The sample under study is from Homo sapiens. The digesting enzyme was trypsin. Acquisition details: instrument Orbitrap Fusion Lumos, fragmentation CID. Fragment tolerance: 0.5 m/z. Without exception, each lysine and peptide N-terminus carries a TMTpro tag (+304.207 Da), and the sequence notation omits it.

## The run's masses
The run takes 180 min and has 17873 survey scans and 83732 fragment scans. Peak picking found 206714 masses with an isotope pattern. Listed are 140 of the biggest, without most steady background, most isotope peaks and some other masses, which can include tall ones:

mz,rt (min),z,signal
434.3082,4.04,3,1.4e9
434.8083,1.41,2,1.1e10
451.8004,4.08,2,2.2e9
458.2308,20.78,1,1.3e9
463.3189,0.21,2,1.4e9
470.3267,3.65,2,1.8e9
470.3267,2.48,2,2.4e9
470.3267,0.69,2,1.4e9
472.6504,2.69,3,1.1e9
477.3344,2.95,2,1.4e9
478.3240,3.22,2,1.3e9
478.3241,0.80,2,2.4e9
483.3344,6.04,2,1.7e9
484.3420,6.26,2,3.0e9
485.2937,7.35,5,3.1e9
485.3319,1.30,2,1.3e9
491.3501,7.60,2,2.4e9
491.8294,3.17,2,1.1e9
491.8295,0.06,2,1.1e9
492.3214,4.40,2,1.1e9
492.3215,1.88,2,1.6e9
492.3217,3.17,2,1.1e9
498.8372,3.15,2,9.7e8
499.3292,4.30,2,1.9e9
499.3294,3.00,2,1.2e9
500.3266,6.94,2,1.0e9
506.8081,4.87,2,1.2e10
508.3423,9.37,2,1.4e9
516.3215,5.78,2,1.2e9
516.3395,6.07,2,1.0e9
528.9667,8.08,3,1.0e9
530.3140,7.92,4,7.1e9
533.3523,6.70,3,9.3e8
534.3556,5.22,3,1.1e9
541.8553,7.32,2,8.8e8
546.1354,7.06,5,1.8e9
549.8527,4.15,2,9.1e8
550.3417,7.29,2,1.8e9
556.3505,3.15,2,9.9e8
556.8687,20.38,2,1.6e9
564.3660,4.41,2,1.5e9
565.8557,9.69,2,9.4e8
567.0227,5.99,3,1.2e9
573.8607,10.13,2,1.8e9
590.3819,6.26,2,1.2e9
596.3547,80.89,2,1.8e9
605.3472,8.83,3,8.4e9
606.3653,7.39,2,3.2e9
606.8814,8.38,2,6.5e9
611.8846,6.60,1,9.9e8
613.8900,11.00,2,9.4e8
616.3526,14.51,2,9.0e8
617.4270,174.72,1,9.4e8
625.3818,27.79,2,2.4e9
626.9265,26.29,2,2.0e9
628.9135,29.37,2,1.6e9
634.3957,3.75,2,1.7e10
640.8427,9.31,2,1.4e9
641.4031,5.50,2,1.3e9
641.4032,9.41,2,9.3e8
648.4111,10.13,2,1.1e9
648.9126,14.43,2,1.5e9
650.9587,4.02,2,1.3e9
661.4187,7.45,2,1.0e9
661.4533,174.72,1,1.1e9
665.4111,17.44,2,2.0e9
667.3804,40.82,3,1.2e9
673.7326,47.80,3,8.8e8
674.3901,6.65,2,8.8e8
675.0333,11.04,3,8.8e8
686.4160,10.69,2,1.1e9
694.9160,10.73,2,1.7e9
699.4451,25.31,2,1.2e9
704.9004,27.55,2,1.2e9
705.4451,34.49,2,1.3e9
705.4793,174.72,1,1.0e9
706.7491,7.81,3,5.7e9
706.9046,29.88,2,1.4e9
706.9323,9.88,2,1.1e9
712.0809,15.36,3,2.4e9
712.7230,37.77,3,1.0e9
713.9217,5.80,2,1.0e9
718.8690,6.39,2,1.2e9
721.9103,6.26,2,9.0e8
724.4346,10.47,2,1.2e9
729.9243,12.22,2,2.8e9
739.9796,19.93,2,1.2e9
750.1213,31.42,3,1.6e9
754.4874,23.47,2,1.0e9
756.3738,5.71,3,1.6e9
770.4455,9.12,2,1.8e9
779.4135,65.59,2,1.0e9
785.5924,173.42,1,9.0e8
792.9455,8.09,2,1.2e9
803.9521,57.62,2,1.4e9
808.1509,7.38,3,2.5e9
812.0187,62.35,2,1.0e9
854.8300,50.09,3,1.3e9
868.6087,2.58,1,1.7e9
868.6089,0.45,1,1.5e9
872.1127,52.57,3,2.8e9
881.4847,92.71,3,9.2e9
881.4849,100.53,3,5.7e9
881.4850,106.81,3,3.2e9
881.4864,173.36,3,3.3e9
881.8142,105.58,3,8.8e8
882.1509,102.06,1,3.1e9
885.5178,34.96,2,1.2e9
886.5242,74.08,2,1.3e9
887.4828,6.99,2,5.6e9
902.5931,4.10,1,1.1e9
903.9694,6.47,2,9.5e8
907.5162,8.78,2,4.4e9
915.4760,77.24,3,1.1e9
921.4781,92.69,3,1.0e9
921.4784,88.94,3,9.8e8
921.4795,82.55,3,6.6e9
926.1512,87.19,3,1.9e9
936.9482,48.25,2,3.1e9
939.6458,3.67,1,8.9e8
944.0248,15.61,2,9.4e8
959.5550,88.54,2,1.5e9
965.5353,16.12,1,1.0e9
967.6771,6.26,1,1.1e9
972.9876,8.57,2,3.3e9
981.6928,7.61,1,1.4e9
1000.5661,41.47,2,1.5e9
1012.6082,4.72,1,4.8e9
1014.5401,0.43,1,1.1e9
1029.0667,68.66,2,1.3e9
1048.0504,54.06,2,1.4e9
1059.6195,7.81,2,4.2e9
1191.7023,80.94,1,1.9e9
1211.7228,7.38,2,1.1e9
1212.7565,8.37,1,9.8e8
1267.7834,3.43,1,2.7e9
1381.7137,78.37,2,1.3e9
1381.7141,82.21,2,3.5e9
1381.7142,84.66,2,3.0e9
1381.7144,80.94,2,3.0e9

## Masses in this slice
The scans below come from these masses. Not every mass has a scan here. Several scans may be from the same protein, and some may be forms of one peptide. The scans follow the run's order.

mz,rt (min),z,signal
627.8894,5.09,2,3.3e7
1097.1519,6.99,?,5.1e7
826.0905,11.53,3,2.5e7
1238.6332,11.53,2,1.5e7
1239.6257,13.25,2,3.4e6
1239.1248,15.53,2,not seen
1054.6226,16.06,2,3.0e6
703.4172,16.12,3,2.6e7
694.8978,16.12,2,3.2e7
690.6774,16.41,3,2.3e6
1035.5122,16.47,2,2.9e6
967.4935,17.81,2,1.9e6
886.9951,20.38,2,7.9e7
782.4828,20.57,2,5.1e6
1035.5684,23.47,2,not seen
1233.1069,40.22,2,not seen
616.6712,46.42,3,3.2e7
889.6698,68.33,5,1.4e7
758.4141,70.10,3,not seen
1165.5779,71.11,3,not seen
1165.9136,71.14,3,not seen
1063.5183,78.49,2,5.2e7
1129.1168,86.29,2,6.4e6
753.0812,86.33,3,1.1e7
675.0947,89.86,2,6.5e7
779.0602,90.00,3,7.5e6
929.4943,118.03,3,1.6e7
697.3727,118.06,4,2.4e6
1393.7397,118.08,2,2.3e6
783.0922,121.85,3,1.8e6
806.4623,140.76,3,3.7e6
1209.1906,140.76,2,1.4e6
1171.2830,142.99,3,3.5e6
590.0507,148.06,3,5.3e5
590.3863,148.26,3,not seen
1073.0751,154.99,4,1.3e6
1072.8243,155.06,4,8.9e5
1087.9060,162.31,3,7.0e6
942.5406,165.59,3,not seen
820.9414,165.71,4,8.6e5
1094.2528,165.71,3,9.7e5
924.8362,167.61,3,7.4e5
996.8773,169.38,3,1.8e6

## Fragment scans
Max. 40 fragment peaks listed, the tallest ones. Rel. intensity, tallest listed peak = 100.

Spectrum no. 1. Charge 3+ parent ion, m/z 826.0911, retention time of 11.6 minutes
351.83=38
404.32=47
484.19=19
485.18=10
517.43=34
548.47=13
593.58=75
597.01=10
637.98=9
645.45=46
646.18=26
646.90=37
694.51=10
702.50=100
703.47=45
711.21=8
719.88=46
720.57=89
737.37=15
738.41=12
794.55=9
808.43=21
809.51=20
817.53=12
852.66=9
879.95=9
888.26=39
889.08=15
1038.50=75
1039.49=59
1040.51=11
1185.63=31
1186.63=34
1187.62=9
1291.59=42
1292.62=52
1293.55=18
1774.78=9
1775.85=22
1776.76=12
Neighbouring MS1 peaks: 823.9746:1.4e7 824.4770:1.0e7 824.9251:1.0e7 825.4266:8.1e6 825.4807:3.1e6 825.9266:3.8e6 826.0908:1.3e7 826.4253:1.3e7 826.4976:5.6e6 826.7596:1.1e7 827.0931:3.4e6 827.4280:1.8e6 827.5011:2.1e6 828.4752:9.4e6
Candidate: MEEESGAPGVPSGNGAPGPK (fairly confident)
Source protein: Heterogeneous nuclear ribonucleoprotein M (HNRNPM, P52272)
Annotation:
ion	m/z
y4++	351.83
b6++	484.19
y2	548.47
y10++	593.58
b9++	597.01
b10++	646.18
b3	694.51
y4	702.50
y4 13C	703.47
y13-H2O++ or y13-NH3++	711.21
y13++	719.88
b15++	852.66
b16++	888.26
b7	1038.50
b7 13C	1039.49
y10	1185.63
b10	1291.59
b16	1774.78

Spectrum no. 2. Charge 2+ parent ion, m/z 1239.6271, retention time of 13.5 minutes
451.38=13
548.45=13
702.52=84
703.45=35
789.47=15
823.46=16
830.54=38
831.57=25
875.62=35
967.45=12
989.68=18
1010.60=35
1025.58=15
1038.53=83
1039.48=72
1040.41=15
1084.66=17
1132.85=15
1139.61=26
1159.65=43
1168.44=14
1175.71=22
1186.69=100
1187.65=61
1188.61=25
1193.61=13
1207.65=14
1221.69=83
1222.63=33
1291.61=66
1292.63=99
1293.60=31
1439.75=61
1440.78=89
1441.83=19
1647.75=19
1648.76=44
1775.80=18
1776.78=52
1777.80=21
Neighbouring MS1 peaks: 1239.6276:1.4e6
Candidate: MEEESGAPGVPSGN(deam)GAPGPK selected as M+1 (fairly confident)
Source protein: Heterogeneous nuclear ribonucleoprotein M (HNRNPM, P52272)
Annotation:
ion	m/z
y1	451.38
y2	548.45
y4	702.52
y4 13C	703.45
b4	823.46
y6	830.54
y6 13C	831.57
b6	967.45
b7	1038.53
y10	1186.69
y10 13C	1187.65
b10	1291.61
y13	1439.75
b14	1647.75
b16	1775.80

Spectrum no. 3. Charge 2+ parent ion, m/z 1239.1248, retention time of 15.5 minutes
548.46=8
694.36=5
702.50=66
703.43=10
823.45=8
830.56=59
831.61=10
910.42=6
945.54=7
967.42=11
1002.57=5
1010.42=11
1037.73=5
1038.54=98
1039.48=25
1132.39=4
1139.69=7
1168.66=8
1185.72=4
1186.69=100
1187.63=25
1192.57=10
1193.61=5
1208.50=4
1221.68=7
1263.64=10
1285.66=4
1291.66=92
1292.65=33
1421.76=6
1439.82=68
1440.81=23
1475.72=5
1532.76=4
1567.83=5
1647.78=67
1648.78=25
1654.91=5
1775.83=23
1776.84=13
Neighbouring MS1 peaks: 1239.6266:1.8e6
Compared with scan 1, this peptide measures about 0.98 Da heavier. Recurring here: that scan's b3, b7, b10, y2 and y4.
Candidate: MEEESGAPGVPSGN(deam)GAPGPK (confident)
Source protein: Heterogeneous nuclear ribonucleoprotein M (HNRNPM, P52272)
Annotation:
ion	m/z
y2	548.46
b3	694.36
y4	702.50
y4 13C	703.43
b4	823.45
y6	830.56
y6 13C	831.61
b5	910.42
y7	945.54
b6	967.42
y8	1002.57
a7	1010.42
b7	1038.54
b7 13C	1039.48
y10-H2O	1168.66
y10	1186.69
y10 13C	1187.63
b9	1192.57
b9 13C	1193.61
a10	1263.64
y11	1285.66
b10	1291.66
b10 13C	1292.65
y13-H2O	1421.76
y13	1439.82
y13 13C	1440.81
b12	1475.72
b13	1532.76
y15	1567.83
b14	1647.78
b14 13C	1648.78
y16	1654.91
b16	1775.83
b16 13C	1776.84

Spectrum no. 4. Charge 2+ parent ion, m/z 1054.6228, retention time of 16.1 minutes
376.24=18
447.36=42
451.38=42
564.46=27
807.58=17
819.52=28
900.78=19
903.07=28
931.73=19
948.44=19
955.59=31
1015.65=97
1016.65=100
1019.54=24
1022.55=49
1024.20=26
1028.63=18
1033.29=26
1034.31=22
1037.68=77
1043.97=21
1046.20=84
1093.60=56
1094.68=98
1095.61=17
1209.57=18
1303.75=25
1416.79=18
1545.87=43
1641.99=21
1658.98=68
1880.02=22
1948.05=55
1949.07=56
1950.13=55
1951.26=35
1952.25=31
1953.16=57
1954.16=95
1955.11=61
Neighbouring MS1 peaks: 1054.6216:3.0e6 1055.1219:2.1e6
Candidate: YKDGTELELK (fairly confident)
Source protein: Delta(14)-sterol reductase LBR (LBR, Q14739)
Annotation:
ion	m/z
y1	451.38
y2	564.46
b2	900.78
b3	1015.65
y6-NH3	1019.54
y7	1093.60

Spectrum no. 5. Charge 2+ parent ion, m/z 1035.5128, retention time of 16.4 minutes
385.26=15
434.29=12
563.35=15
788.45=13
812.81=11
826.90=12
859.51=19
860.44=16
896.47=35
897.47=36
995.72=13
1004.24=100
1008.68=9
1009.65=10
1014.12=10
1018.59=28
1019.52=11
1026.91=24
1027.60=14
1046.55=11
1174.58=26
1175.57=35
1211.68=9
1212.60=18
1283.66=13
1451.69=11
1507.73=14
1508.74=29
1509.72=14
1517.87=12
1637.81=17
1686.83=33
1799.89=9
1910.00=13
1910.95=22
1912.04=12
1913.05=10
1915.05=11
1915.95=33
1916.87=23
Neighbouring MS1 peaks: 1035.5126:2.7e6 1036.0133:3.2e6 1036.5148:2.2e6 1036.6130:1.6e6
Candidate: EEGPAAWEGPNQDLPR (fairly confident)
Source protein: CUE domain-containing protein 2 (CUEDC2, Q9H467)
Annotation:
ion	m/z
y3	385.26
b1	434.29
b2	563.35
b5	788.45
b6	859.51
y8	896.47
b7-H2O	1027.60
b8	1174.58
y10	1211.68
y14	1507.73

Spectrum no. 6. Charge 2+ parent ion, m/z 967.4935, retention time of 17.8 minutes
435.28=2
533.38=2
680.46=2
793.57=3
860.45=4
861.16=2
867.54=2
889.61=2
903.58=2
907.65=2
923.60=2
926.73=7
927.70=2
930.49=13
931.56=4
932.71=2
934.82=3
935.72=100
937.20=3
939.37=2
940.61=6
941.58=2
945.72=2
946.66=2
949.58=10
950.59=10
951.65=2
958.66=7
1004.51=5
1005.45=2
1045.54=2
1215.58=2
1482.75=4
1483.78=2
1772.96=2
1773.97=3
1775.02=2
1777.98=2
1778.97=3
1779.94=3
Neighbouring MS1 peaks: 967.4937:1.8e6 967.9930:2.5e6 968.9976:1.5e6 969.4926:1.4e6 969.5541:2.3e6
Candidate: M(ox)GPLGLDHMASSIER (fairly confident)
Source protein: Heterogeneous nuclear ribonucleoprotein M (HNRNPM, P52272)
Annotation:
ion	m/z
y7	793.57
b6	889.61
y8	930.49
y8 13C	931.56
precursor-H2O++	958.66
b7	1004.51
b7 13C	1005.45
y11	1215.58
y14	1482.75
y14 13C	1483.78

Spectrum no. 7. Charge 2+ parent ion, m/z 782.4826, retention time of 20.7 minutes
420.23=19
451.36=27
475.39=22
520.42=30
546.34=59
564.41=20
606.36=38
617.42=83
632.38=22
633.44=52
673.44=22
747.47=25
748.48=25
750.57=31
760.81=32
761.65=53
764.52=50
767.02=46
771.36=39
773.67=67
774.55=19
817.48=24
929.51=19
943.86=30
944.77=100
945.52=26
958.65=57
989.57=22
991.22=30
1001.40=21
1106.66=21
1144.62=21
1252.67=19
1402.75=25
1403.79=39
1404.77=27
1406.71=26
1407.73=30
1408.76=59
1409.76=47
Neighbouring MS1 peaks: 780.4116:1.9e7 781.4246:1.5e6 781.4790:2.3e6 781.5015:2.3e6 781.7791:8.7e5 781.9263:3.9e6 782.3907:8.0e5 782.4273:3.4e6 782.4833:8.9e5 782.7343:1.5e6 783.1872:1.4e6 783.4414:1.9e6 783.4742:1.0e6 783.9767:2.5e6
Candidate: TSIPAPLEK (fairly confident)
Source protein: RNA-binding protein 6 (RBM6, P78332)
Annotation:
ion	m/z
y1	451.36
b2-H2O	475.39
b3	606.36
precursor-H2O++	773.67
y6	958.65

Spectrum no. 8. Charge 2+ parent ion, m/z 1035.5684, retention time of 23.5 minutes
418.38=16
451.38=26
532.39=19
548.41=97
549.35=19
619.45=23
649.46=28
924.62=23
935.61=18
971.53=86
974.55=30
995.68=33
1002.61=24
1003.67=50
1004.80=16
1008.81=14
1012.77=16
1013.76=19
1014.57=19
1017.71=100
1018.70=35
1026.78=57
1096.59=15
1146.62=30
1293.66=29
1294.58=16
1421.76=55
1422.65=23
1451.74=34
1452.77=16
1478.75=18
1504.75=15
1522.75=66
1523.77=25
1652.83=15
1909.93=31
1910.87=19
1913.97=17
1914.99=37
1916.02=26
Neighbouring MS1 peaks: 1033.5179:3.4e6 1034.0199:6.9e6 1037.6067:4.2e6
Candidate: LNSPEETAFQTPK (confident)
Source protein: Nucleoporin NDC1 (NDC1, Q9BTX1)
Annotation:
ion	m/z
b1	418.38
y1	451.38
b2	532.39
y2	548.41
y2 13C	549.35
b3	619.45
y3	649.46
y5	924.62
b6	974.55
y6	995.68
precursor-H2O++	1026.78
y7	1096.59
b8	1146.62
b9	1293.66
b9 13C	1294.58
b10	1421.76
b10 13C	1422.65
y10	1451.74
y10 13C	1452.77
b11-H2O	1504.75
b11	1522.75
b11 13C	1523.77
y12	1652.83

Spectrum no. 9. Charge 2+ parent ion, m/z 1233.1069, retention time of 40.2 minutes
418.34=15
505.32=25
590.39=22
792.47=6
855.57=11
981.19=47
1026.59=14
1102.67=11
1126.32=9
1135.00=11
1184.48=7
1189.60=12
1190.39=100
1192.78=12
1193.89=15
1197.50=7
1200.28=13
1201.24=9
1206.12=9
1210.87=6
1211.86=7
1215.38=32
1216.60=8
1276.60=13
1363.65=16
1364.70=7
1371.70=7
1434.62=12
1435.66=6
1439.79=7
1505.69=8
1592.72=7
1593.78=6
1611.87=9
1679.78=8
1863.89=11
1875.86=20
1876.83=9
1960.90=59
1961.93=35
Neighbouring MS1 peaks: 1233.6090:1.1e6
Candidate: LSPPSSSAASSYSFSDLNSTR (confident)
Source protein: Emerin (EMD, P50402)
Annotation:
ion	m/z
b1	418.34
b2	505.32
y5	590.39
y7	792.47
b6-H2O	855.57
y19++	981.19
y9	1026.59
b9	1102.67
y10	1189.60
y11	1276.60
y12	1363.65
y12 13C	1364.70
y13	1434.62
y13 13C	1435.66
b12	1439.79
y14	1505.69
y15	1592.72
y15 13C	1593.78
y16	1679.78
y18	1863.89
b16	1875.86
b16 13C	1876.83
y19	1960.90
y19 13C	1961.93

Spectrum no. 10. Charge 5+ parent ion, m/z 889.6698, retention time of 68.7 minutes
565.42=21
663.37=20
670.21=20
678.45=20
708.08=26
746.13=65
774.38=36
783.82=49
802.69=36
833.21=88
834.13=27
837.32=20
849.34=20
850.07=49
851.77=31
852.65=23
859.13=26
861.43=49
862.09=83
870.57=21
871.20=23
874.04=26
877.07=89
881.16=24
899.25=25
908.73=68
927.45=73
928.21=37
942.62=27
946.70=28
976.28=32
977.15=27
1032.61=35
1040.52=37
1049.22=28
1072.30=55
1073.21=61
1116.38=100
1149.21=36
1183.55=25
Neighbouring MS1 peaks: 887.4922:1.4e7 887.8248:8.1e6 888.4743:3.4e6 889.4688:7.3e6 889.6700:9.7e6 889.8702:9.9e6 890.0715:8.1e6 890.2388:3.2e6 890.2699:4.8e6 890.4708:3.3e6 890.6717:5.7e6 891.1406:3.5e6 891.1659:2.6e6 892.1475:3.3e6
Candidate: GDFFPPERPQQLPHGLGGIGM(ox)GLGPGGQPIDANHLNK selected as M+1 (leaning); alternatively GDFFPPERPQQ(deam)LPHGLGGIGM(ox)GLGPGGQPIDANHLNK (doubtful)
Source protein: Heterogeneous nuclear ribonucleoprotein M (HNRNPM, P52272), if the peptide is right
Annotation (best match):
ion	m/z
y2	565.42
y9++	663.37
y3	678.45
b11++ or b20+++	802.69
b21+++	851.77
b12++	859.13
b22+++	870.57
b24+++	927.45
y16++	946.70
b14++	976.28
b28+++	1040.52

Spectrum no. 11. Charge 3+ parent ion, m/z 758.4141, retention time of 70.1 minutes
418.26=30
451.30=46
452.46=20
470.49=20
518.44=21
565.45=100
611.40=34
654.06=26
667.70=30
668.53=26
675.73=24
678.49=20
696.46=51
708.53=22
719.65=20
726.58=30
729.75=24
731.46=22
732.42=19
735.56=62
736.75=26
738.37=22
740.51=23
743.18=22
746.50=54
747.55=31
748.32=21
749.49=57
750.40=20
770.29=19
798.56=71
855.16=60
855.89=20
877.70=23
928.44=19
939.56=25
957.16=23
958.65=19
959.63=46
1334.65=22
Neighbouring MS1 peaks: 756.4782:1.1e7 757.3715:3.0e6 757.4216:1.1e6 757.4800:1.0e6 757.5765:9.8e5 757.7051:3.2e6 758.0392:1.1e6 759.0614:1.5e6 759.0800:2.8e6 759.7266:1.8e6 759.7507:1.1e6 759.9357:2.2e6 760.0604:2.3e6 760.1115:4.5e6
Candidate: IGPAGM(ox)GMEGIGFGINK (tentative); alternatively IGPAGMGM(ox)EGIGFGINK (doubtful)
Positional isomers that this scan does not fully resolve.
Source protein: Heterogeneous nuclear ribonucleoprotein M (HNRNPM, P52272)
Annotation (best match):
ion	m/z
b1	418.26
y1	451.30
y6++	470.49
b8++	518.44
y2	565.45
b10++	611.40
b11++	667.70
y3	678.49
b12++	696.46
y4	735.56
y4 13C	736.75
b13++	770.29
b14++	798.56
b15++	855.16
y16++	928.44
y6	939.56
b11	1334.65

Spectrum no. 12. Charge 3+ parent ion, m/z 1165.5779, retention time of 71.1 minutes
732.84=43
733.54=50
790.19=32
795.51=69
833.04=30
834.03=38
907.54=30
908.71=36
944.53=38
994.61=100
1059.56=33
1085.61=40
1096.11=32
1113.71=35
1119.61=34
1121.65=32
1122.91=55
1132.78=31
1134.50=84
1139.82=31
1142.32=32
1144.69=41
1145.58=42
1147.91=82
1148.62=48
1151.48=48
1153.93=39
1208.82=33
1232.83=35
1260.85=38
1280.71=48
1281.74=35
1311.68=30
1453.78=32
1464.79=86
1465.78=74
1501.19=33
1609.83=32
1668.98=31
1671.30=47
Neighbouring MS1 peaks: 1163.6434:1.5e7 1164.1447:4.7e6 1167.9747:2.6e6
Candidate: LWTSASDQQMTEFSNPSPSTSISAEGK (fairly confident)
Source protein: Nucleoporin NDC1 (NDC1, Q9BTX1)
Annotation:
ion	m/z
y13++	790.19
y5	795.51
b12-H2O++ or y14++	833.04
y6	908.71
y19++	1151.48
y10	1280.71
y10 13C	1281.74
y12	1464.79
y12 13C	1465.78

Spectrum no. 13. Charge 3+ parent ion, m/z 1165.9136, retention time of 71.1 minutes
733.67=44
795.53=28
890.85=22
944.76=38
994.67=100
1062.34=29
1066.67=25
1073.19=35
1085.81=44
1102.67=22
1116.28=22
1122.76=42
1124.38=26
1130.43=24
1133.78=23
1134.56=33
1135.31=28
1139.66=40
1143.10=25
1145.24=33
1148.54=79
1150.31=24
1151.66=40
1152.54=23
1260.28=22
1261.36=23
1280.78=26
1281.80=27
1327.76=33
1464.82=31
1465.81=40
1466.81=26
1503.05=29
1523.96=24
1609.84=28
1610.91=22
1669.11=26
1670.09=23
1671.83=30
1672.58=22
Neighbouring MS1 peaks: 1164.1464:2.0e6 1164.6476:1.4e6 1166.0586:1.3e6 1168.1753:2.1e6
Candidate: LWTSASDQQMTEFSNPSPSTSISAEGK selected as M+1 (tentative)
Source protein: Nucleoporin NDC1 (NDC1, Q9BTX1), if the peptide is right
Annotation:
ion	m/z
y5	795.53
y19++	1151.66
y10	1280.78
y10 13C	1281.80
y12	1464.82

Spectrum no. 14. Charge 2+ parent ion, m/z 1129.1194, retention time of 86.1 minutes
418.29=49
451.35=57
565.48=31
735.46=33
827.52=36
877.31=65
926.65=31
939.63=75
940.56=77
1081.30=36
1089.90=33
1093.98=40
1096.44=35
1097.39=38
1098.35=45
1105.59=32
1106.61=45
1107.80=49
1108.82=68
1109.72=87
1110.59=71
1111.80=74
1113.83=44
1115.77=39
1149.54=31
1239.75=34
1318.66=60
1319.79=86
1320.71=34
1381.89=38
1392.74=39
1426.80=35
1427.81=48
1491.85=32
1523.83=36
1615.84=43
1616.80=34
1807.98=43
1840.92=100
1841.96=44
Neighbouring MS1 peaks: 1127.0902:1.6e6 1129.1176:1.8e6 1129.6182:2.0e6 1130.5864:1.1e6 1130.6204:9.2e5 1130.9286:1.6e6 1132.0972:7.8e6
Candidate: IGPAGMGMEGIGFGINK (fairly confident)
Source protein: Heterogeneous nuclear ribonucleoprotein M (HNRNPM, P52272)
Annotation:
ion	m/z
b1	418.29
y1	451.35
y2	565.48
y4	735.46
y6	939.63
y8	1109.72
y8 13C	1110.59
b11	1318.66
y11	1426.80

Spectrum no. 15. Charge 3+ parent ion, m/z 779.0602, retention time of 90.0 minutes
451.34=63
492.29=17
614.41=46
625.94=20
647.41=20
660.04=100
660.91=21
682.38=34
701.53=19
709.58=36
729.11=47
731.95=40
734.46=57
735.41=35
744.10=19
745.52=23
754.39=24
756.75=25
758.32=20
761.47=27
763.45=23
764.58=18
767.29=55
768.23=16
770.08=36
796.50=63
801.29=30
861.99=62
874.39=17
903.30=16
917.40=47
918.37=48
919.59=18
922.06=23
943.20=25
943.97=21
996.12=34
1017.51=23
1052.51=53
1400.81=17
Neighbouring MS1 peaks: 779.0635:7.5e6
Candidate: NDLSPASSGNAVYDFFIGR selected as M+1 (tentative); alternatively NDLSPASSGN(deam)AVYDFFIGR (doubtful)
Deamidation and a 13C precursor both add about 1 Da.
Source protein: Delta(14)-sterol reductase LBR (LBR, Q14739)
Annotation (best match):
ion	m/z
y4	492.29
b3	647.41
b11++	660.04
b12++	709.58
b4	734.46
b4 13C	735.41
y6	754.39
y15++	801.29
y7	917.40
b15++	922.06
b17++	1052.51

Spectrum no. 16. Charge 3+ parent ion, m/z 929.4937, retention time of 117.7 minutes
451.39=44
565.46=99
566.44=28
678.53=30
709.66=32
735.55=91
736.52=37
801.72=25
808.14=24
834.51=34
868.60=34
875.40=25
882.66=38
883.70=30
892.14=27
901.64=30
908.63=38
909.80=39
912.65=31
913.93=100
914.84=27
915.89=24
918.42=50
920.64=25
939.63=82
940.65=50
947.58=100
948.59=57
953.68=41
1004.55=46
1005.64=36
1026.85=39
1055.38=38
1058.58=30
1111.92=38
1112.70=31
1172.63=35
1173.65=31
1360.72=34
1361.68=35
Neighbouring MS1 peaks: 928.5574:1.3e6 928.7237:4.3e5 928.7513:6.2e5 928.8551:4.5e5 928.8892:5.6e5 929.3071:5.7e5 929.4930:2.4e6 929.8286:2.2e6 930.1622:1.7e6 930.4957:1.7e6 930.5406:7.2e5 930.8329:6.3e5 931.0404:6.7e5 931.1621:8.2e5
Against scan 14, this peptide measures about 529.24 Da heavier. Shared peaks include that scan's y1, y2, y4 and y6. Moved by the same mass: scan 14's b1 to 947.58 (b7 here).
Candidate: GIGMGNIGPAGMGMEGIGFGINK (confident)
Source protein: Heterogeneous nuclear ribonucleoprotein M (HNRNPM, P52272)
Annotation:
ion	m/z
y1	451.39
y2	565.46
y2 13C	566.44
y3	678.53
b13++	709.66
y4	735.55
y4 13C	736.52
y13++	808.14
b6	834.51
y5	882.66
y15++	892.14
y16++	920.64
y6	939.63
y6 13C	940.65
b7	947.58
b7 13C	948.59
b8	1004.55
b8 13C	1005.64
b19++	1026.85
b20++	1055.38
b21++	1111.92
b10	1172.63
b10 13C	1173.65
b12	1360.72
b12 13C	1361.68

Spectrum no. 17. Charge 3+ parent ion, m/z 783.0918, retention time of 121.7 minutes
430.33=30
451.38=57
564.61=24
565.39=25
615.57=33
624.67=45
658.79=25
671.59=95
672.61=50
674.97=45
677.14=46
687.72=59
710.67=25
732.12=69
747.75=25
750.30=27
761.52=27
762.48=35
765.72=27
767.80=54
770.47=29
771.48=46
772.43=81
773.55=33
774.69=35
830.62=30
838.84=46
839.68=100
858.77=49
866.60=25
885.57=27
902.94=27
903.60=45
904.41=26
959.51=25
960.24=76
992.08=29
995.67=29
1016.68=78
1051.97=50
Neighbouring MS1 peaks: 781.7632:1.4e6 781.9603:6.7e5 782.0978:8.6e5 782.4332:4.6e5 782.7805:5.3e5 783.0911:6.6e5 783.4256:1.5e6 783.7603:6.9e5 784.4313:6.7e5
Candidate: EDPWNSITSGALTGAILAAR (tentative)
Source protein: Mitochondrial import inner membrane translocase subunit Tim17-A (TIMM17A, Q99595), if the peptide is right
Annotation:
ion	m/z
y4	430.33
y7	671.59
y7 13C	672.61
b11++	732.12
y8	772.43
y8 13C	773.55
b13++	838.84
y9	885.57
b15++	902.94
b16++	959.51
y11-H2O	995.67
b18++	1051.97

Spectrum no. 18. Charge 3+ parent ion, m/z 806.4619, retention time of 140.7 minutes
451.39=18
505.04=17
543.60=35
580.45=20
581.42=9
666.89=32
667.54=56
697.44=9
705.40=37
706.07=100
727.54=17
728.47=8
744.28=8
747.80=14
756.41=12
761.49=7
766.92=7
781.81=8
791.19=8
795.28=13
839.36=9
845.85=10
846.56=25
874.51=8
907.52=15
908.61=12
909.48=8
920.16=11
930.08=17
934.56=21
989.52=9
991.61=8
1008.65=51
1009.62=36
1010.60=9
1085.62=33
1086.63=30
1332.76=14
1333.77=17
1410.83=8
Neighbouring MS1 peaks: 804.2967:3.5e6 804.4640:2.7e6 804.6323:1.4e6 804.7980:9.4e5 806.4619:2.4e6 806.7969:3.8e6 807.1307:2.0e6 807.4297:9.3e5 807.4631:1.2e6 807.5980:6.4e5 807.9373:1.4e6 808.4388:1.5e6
Candidate: YILNVTPNLPNFFEK (confident)
Source protein: Dual specificity protein phosphatase 9 (DUSP9, Q99956)
Annotation:
ion	m/z
y1	451.39
b6++	505.04
y6++	543.60
y2	580.45
b9++	666.89
y9++	705.40
y3	727.54
y3 13C	728.47
y10++	756.41
b12++	845.85
y4	874.51
b5	907.52
b6-NH3	991.61
b6	1008.65
b6 13C	1009.62
y6	1085.62
b9	1332.76

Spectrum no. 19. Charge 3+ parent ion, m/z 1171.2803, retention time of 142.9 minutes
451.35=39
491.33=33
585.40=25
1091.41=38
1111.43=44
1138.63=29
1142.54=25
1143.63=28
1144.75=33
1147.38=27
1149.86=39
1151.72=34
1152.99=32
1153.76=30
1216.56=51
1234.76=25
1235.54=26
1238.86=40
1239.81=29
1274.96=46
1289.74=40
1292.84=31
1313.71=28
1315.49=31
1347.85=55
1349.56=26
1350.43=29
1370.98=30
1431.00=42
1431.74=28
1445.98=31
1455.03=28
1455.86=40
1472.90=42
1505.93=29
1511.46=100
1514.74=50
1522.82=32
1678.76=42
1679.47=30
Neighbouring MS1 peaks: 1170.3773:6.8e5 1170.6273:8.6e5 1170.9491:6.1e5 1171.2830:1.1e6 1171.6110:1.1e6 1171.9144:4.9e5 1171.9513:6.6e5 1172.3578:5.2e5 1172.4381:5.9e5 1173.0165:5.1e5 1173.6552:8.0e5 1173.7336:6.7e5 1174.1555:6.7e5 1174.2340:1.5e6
Candidate: WPGSSLYYEVEILSHDSTSQLYTVK selected as M+1 (leaning)
Source protein: Delta(14)-sterol reductase LBR (LBR, Q14739), if the peptide is right
Annotation:
ion	m/z
y1	451.35
b1	491.33
b16++	1091.41
y7	1142.54
b20++	1292.84
y9-NH3	1313.71
b21++	1349.56
b22++	1431.00
y10	1445.98

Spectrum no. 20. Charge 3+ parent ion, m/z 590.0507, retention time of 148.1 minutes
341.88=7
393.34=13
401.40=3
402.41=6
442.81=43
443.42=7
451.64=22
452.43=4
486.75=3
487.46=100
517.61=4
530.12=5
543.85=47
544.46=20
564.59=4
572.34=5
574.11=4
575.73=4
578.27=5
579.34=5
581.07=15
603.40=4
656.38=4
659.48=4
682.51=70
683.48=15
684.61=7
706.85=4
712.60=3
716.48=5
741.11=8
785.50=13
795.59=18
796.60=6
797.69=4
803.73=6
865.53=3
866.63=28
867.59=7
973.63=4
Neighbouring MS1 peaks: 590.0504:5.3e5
Candidate: IGGALSVALPALLLR (confident)
Source protein: Dual specificity protein phosphatase 9 (DUSP9, Q99956)
Annotation:
ion	m/z
y6++	341.88
y3	401.40
b7-H2O++	442.81
b7++	451.64
b8++	487.46
b9++	543.85
b4	603.40
y6	682.51
y6 13C	683.48
b5	716.48
b13++	741.11
b6-H2O	785.50
y7	795.59
y7 13C	796.60
y8	866.63
y8 13C	867.59
b8	973.63

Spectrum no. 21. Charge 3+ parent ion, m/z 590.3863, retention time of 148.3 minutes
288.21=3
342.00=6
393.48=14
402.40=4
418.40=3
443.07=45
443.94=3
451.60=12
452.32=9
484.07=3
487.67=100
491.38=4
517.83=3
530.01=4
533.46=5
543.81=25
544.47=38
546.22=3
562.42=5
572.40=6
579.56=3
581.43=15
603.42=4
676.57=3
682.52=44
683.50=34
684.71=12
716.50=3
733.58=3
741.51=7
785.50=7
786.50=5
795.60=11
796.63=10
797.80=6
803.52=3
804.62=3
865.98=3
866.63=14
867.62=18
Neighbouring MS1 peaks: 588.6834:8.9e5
Candidate: IGGALSVALPALLLR selected as M+1 (fairly confident)
Source protein: Dual specificity protein phosphatase 9 (DUSP9, Q99956)
Annotation:
ion	m/z
y2	288.21
b1	418.40
b7-H2O++	443.07
b7++	451.60
b8++	487.67
b9++	543.81
b4	603.42
y6	682.52
b5	716.50
b6-H2O	785.50
y7	795.60
b6	803.52
y8	866.63

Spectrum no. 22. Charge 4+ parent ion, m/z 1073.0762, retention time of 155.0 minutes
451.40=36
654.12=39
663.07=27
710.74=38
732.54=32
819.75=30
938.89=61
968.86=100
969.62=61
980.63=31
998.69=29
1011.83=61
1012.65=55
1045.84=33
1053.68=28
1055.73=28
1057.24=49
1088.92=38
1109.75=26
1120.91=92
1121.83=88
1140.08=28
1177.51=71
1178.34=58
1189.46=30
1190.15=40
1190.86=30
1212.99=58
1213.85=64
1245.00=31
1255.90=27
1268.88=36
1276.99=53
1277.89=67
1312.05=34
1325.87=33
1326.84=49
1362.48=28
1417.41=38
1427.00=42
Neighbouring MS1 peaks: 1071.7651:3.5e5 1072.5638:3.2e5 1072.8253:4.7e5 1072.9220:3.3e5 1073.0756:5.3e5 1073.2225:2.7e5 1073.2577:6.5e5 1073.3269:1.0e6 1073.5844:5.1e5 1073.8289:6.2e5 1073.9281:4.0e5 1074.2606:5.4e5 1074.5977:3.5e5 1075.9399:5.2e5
Candidate: GIGTVTFEQSIEAVQAISMFN(deam)GQLLFDRPM(ox)HVK (doubtful)
Source protein: Heterogeneous nuclear ribonucleoprotein M (HNRNPM, P52272), if the peptide is right
Annotation:
ion	m/z
y1	451.40
b10++	663.07
b5	732.54
b13++	819.75
b16++	968.86
b7	980.63
b8	1109.75
y16++	1120.91
y17++	1177.51
y18++	1212.99
y19++	1276.99
y20++	1326.84
y21++	1362.48
y22++	1427.00

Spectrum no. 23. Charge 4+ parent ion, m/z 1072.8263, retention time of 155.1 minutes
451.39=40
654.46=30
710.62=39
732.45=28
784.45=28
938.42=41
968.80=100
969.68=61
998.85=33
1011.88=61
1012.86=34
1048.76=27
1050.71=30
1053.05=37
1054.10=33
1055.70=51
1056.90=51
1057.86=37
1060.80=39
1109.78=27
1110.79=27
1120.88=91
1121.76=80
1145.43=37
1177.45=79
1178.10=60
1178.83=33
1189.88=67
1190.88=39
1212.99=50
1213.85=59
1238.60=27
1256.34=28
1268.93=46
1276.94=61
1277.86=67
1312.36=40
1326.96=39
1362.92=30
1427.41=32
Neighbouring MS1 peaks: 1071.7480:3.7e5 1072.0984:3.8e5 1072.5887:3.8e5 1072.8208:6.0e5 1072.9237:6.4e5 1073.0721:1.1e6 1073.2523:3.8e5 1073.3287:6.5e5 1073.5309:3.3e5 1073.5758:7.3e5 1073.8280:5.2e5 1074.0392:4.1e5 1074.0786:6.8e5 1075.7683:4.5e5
Candidate: GIGTVTFEQSIEAVQAISMFNGQLLFDRPM(ox)HVK (leaning); alternatively GIGTVTFEQSIEAVQAISM(ox)FNGQLLFDRPMHVK (doubtful)
Positional isomers that this scan does not fully resolve.
Source protein: Heterogeneous nuclear ribonucleoprotein M (HNRNPM, P52272)
Annotation (best match):
ion	m/z
y1	451.39
b5	732.45
b16++	968.80
y25+++	1060.80
b8	1109.78
y16++	1120.88
y17++	1177.45
y18++	1212.99
y19++	1276.94

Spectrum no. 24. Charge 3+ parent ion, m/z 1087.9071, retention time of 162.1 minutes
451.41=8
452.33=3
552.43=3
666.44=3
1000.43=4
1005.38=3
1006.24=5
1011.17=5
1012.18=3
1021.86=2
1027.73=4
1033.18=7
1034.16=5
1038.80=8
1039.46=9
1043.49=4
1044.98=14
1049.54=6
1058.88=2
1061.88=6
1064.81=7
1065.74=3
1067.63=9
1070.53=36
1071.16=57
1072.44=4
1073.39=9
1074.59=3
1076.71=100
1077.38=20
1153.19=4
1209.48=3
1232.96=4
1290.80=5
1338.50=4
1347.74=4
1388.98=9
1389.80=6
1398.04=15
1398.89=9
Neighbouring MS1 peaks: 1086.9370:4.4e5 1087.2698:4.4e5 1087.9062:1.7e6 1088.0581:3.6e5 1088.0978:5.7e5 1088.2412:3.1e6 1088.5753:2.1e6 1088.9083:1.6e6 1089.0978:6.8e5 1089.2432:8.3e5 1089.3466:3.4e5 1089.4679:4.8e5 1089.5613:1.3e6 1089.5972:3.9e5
Candidate: unidentified

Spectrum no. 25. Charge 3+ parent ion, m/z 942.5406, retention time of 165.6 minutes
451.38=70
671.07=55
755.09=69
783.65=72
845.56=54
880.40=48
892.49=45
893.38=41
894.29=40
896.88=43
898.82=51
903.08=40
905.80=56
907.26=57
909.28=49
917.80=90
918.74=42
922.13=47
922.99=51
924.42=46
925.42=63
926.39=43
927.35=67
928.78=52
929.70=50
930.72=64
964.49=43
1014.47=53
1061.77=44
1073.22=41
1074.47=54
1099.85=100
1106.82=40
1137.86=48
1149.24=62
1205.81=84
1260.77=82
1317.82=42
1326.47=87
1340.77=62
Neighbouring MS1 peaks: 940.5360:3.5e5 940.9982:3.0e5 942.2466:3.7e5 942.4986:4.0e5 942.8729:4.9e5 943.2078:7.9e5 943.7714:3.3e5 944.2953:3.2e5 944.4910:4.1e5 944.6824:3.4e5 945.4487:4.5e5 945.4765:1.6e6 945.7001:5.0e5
Candidate: QLWLTGAGEGPAPNLFQLLVQIR (tentative)
Source protein: Paraneoplastic antigen Ma1 (PNMA1, Q8ND90), if the peptide is right
Annotation:
ion	m/z
y11++	671.07
y13++	755.09
y14++	783.65
b4	845.56
b15++	905.80
b7	1074.47
b18++	1099.85
b20++	1205.81
b9	1260.77
b10	1317.82
b22++	1326.47
y11	1340.77

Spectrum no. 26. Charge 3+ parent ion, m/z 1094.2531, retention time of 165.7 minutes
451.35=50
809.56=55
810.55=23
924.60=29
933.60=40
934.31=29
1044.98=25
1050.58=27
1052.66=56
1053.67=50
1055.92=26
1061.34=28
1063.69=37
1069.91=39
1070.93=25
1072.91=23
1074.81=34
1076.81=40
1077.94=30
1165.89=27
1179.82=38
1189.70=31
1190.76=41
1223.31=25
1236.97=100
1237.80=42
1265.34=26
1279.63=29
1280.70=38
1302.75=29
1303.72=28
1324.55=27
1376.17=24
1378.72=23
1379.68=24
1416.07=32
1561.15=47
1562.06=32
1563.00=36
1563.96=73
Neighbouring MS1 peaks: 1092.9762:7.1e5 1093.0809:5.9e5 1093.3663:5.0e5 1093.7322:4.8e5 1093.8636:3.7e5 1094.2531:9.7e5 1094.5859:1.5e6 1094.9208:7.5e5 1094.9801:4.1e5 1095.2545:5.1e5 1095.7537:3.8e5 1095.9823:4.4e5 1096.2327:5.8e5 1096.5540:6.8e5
Candidate: AMSVEQLTDVLMNEILHGADGTSIK (confident)
Source protein: N-acetyltaurine hydrolase (PTER, Q96BW5)
Annotation:
ion	m/z
y1	451.35
y5	809.56
y5 13C	810.55
y6	924.60
b14++	933.60
y8	1052.66
b7	1063.69
y9	1189.70
b20++	1236.97
b21++	1265.34
b9	1279.63
y10	1302.75
y10 13C	1303.72
b10	1378.72
b24++	1416.07

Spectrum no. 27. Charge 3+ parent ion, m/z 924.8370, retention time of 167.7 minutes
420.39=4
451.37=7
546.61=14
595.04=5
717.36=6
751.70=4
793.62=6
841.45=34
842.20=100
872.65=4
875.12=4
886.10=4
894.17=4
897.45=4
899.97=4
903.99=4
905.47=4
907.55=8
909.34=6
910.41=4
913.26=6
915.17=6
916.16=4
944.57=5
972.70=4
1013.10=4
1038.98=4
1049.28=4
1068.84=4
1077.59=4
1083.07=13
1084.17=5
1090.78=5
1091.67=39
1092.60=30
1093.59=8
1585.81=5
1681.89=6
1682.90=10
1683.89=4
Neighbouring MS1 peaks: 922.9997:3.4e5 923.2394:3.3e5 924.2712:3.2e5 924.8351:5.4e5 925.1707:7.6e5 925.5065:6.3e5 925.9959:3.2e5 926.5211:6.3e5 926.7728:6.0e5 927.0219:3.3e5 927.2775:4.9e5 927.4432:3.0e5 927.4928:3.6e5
Candidate: DPSLLNFPPPLPALYELWETR (tentative)
Source protein: Delta(14)-sterol reductase LBR (LBR, Q14739), if the peptide is right
Annotation:
ion	m/z
b1	420.39
b7++	546.61
b4	717.36
y14++	841.45
y15++	915.17
b6	944.57
b17-H2O++ or b17-NH3++	1083.07
b7 or b17++	1091.67
y14	1681.89

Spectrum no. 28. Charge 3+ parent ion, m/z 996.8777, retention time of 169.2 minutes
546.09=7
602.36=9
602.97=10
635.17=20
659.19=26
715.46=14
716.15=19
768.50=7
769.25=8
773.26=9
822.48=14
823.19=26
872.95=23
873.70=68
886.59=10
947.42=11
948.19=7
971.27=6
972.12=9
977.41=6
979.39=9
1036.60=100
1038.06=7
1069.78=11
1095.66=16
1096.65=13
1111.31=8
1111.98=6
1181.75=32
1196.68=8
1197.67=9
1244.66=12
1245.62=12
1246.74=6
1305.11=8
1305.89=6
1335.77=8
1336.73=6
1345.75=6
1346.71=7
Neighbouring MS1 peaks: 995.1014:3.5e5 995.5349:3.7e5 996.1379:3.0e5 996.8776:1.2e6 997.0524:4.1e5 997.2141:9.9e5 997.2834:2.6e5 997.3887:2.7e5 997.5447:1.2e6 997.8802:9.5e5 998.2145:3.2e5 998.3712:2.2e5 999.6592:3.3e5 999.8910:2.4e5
Candidate: not identified

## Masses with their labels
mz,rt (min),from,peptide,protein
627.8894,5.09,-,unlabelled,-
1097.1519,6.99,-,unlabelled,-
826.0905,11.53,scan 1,MEEESGAPGVPSGNGAPGPK,HNRNPM
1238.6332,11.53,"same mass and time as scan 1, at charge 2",MEEESGAPGVPSGNGAPGPK,HNRNPM
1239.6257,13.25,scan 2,MEEESGAPGVPSGN(deam)GAPGPK selected as M+1,HNRNPM
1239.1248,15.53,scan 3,MEEESGAPGVPSGN(deam)GAPGPK,HNRNPM
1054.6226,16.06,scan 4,YKDGTELELK,LBR
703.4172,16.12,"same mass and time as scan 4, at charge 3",YKDGTELELK,LBR
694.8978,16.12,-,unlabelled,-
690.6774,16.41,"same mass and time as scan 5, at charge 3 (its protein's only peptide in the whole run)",EEGPAAWEGPNQDLPR,CUEDC2 (rests on one peptide)
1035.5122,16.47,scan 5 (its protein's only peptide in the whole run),EEGPAAWEGPNQDLPR,CUEDC2 (rests on one peptide)
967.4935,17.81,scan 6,M(ox)GPLGLDHMASSIER,HNRNPM
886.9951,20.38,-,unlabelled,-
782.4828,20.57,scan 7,TSIPAPLEK,RBM6
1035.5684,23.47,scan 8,LNSPEETAFQTPK,NDC1
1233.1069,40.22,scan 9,LSPPSSSAASSYSFSDLNSTR,EMD
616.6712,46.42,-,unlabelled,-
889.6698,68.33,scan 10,GDFFPPERPQQLPHGLGGIGM(ox)GLGPGGQPIDANHLNK selected as M+1 (uncertain),"HNRNPM, if the peptide is right"
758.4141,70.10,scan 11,IGPAGM(ox)GMEGIGFGINK (site uncertain),HNRNPM
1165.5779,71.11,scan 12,LWTSASDQQMTEFSNPSPSTSISAEGK,NDC1
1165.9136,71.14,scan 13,LWTSASDQQMTEFSNPSPSTSISAEGK selected as M+1 (uncertain),"NDC1, if the peptide is right"
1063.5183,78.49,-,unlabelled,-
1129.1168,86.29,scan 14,IGPAGMGMEGIGFGINK,HNRNPM
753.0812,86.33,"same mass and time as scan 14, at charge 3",IGPAGMGMEGIGFGINK,HNRNPM
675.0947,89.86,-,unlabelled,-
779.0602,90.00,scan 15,NDLSPASSGNAVYDFFIGR selected as M+1 (uncertain),LBR
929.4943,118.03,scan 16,GIGMGNIGPAGMGMEGIGFGINK,HNRNPM
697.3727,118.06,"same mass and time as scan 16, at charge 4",GIGMGNIGPAGMGMEGIGFGINK,HNRNPM
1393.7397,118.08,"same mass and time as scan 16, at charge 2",GIGMGNIGPAGMGMEGIGFGINK,HNRNPM
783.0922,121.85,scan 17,EDPWNSITSGALTGAILAAR (uncertain),"TIMM17A, if the peptide is right"
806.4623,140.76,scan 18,YILNVTPNLPNFFEK,DUSP9
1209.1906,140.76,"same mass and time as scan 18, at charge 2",YILNVTPNLPNFFEK,DUSP9
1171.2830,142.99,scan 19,WPGSSLYYEVEILSHDSTSQLYTVK selected as M+1 (uncertain),"LBR, if the peptide is right"
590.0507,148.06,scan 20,IGGALSVALPALLLR,DUSP9
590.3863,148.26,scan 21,IGGALSVALPALLLR selected as M+1,DUSP9
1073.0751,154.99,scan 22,GIGTVTFEQSIEAVQAISMFN(deam)GQLLFDRPM(ox)HVK (only a guess),"HNRNPM, if the peptide is right"
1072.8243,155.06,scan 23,GIGTVTFEQSIEAVQAISMFNGQLLFDRPM(ox)HVK (site uncertain),HNRNPM
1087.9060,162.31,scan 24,unlabelled,-
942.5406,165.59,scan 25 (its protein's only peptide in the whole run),QLWLTGAGEGPAPNLFQLLVQIR (uncertain),"PNMA1, if the peptide is right (rests on one peptide)"
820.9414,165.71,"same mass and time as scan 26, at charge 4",AMSVEQLTDVLMNEILHGADGTSIK,PTER
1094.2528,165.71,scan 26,AMSVEQLTDVLMNEILHGADGTSIK,PTER
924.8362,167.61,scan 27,DPSLLNFPPPLPALYELWETR (uncertain),"LBR, if the peptide is right"
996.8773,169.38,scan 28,unlabelled,-

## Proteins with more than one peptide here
- Scans 1, 2, 3, 6, 11, 14, 16 and 23: 5 peptides of Heterogeneous nuclear ribonucleoprotein M (HNRNPM, P52272). These scans cover residues 18-37, 245-277, 323-345 and 457-471 of its 730 residues. Scans 10 and 22 may belong here too.
- Scans 4 and 15: 2 peptides of Delta(14)-sterol reductase LBR (LBR, Q14739). These scans cover residues 41-50 and 354-372 of its 615 residues. Scans 19 and 27 may belong here too.
- Scans 8 and 12: 2 peptides of Nucleoporin NDC1 (NDC1, Q9BTX1). These scans cover residues 404-416 and 484-510 of its 674 residues. Scan 13 may belong here too.
- Scans 18, 20 and 21: 2 peptides of Dual specificity protein phosphatase 9 (DUSP9, Q99956). These scans cover residues 38-52 and 232-246 of its 384 residues.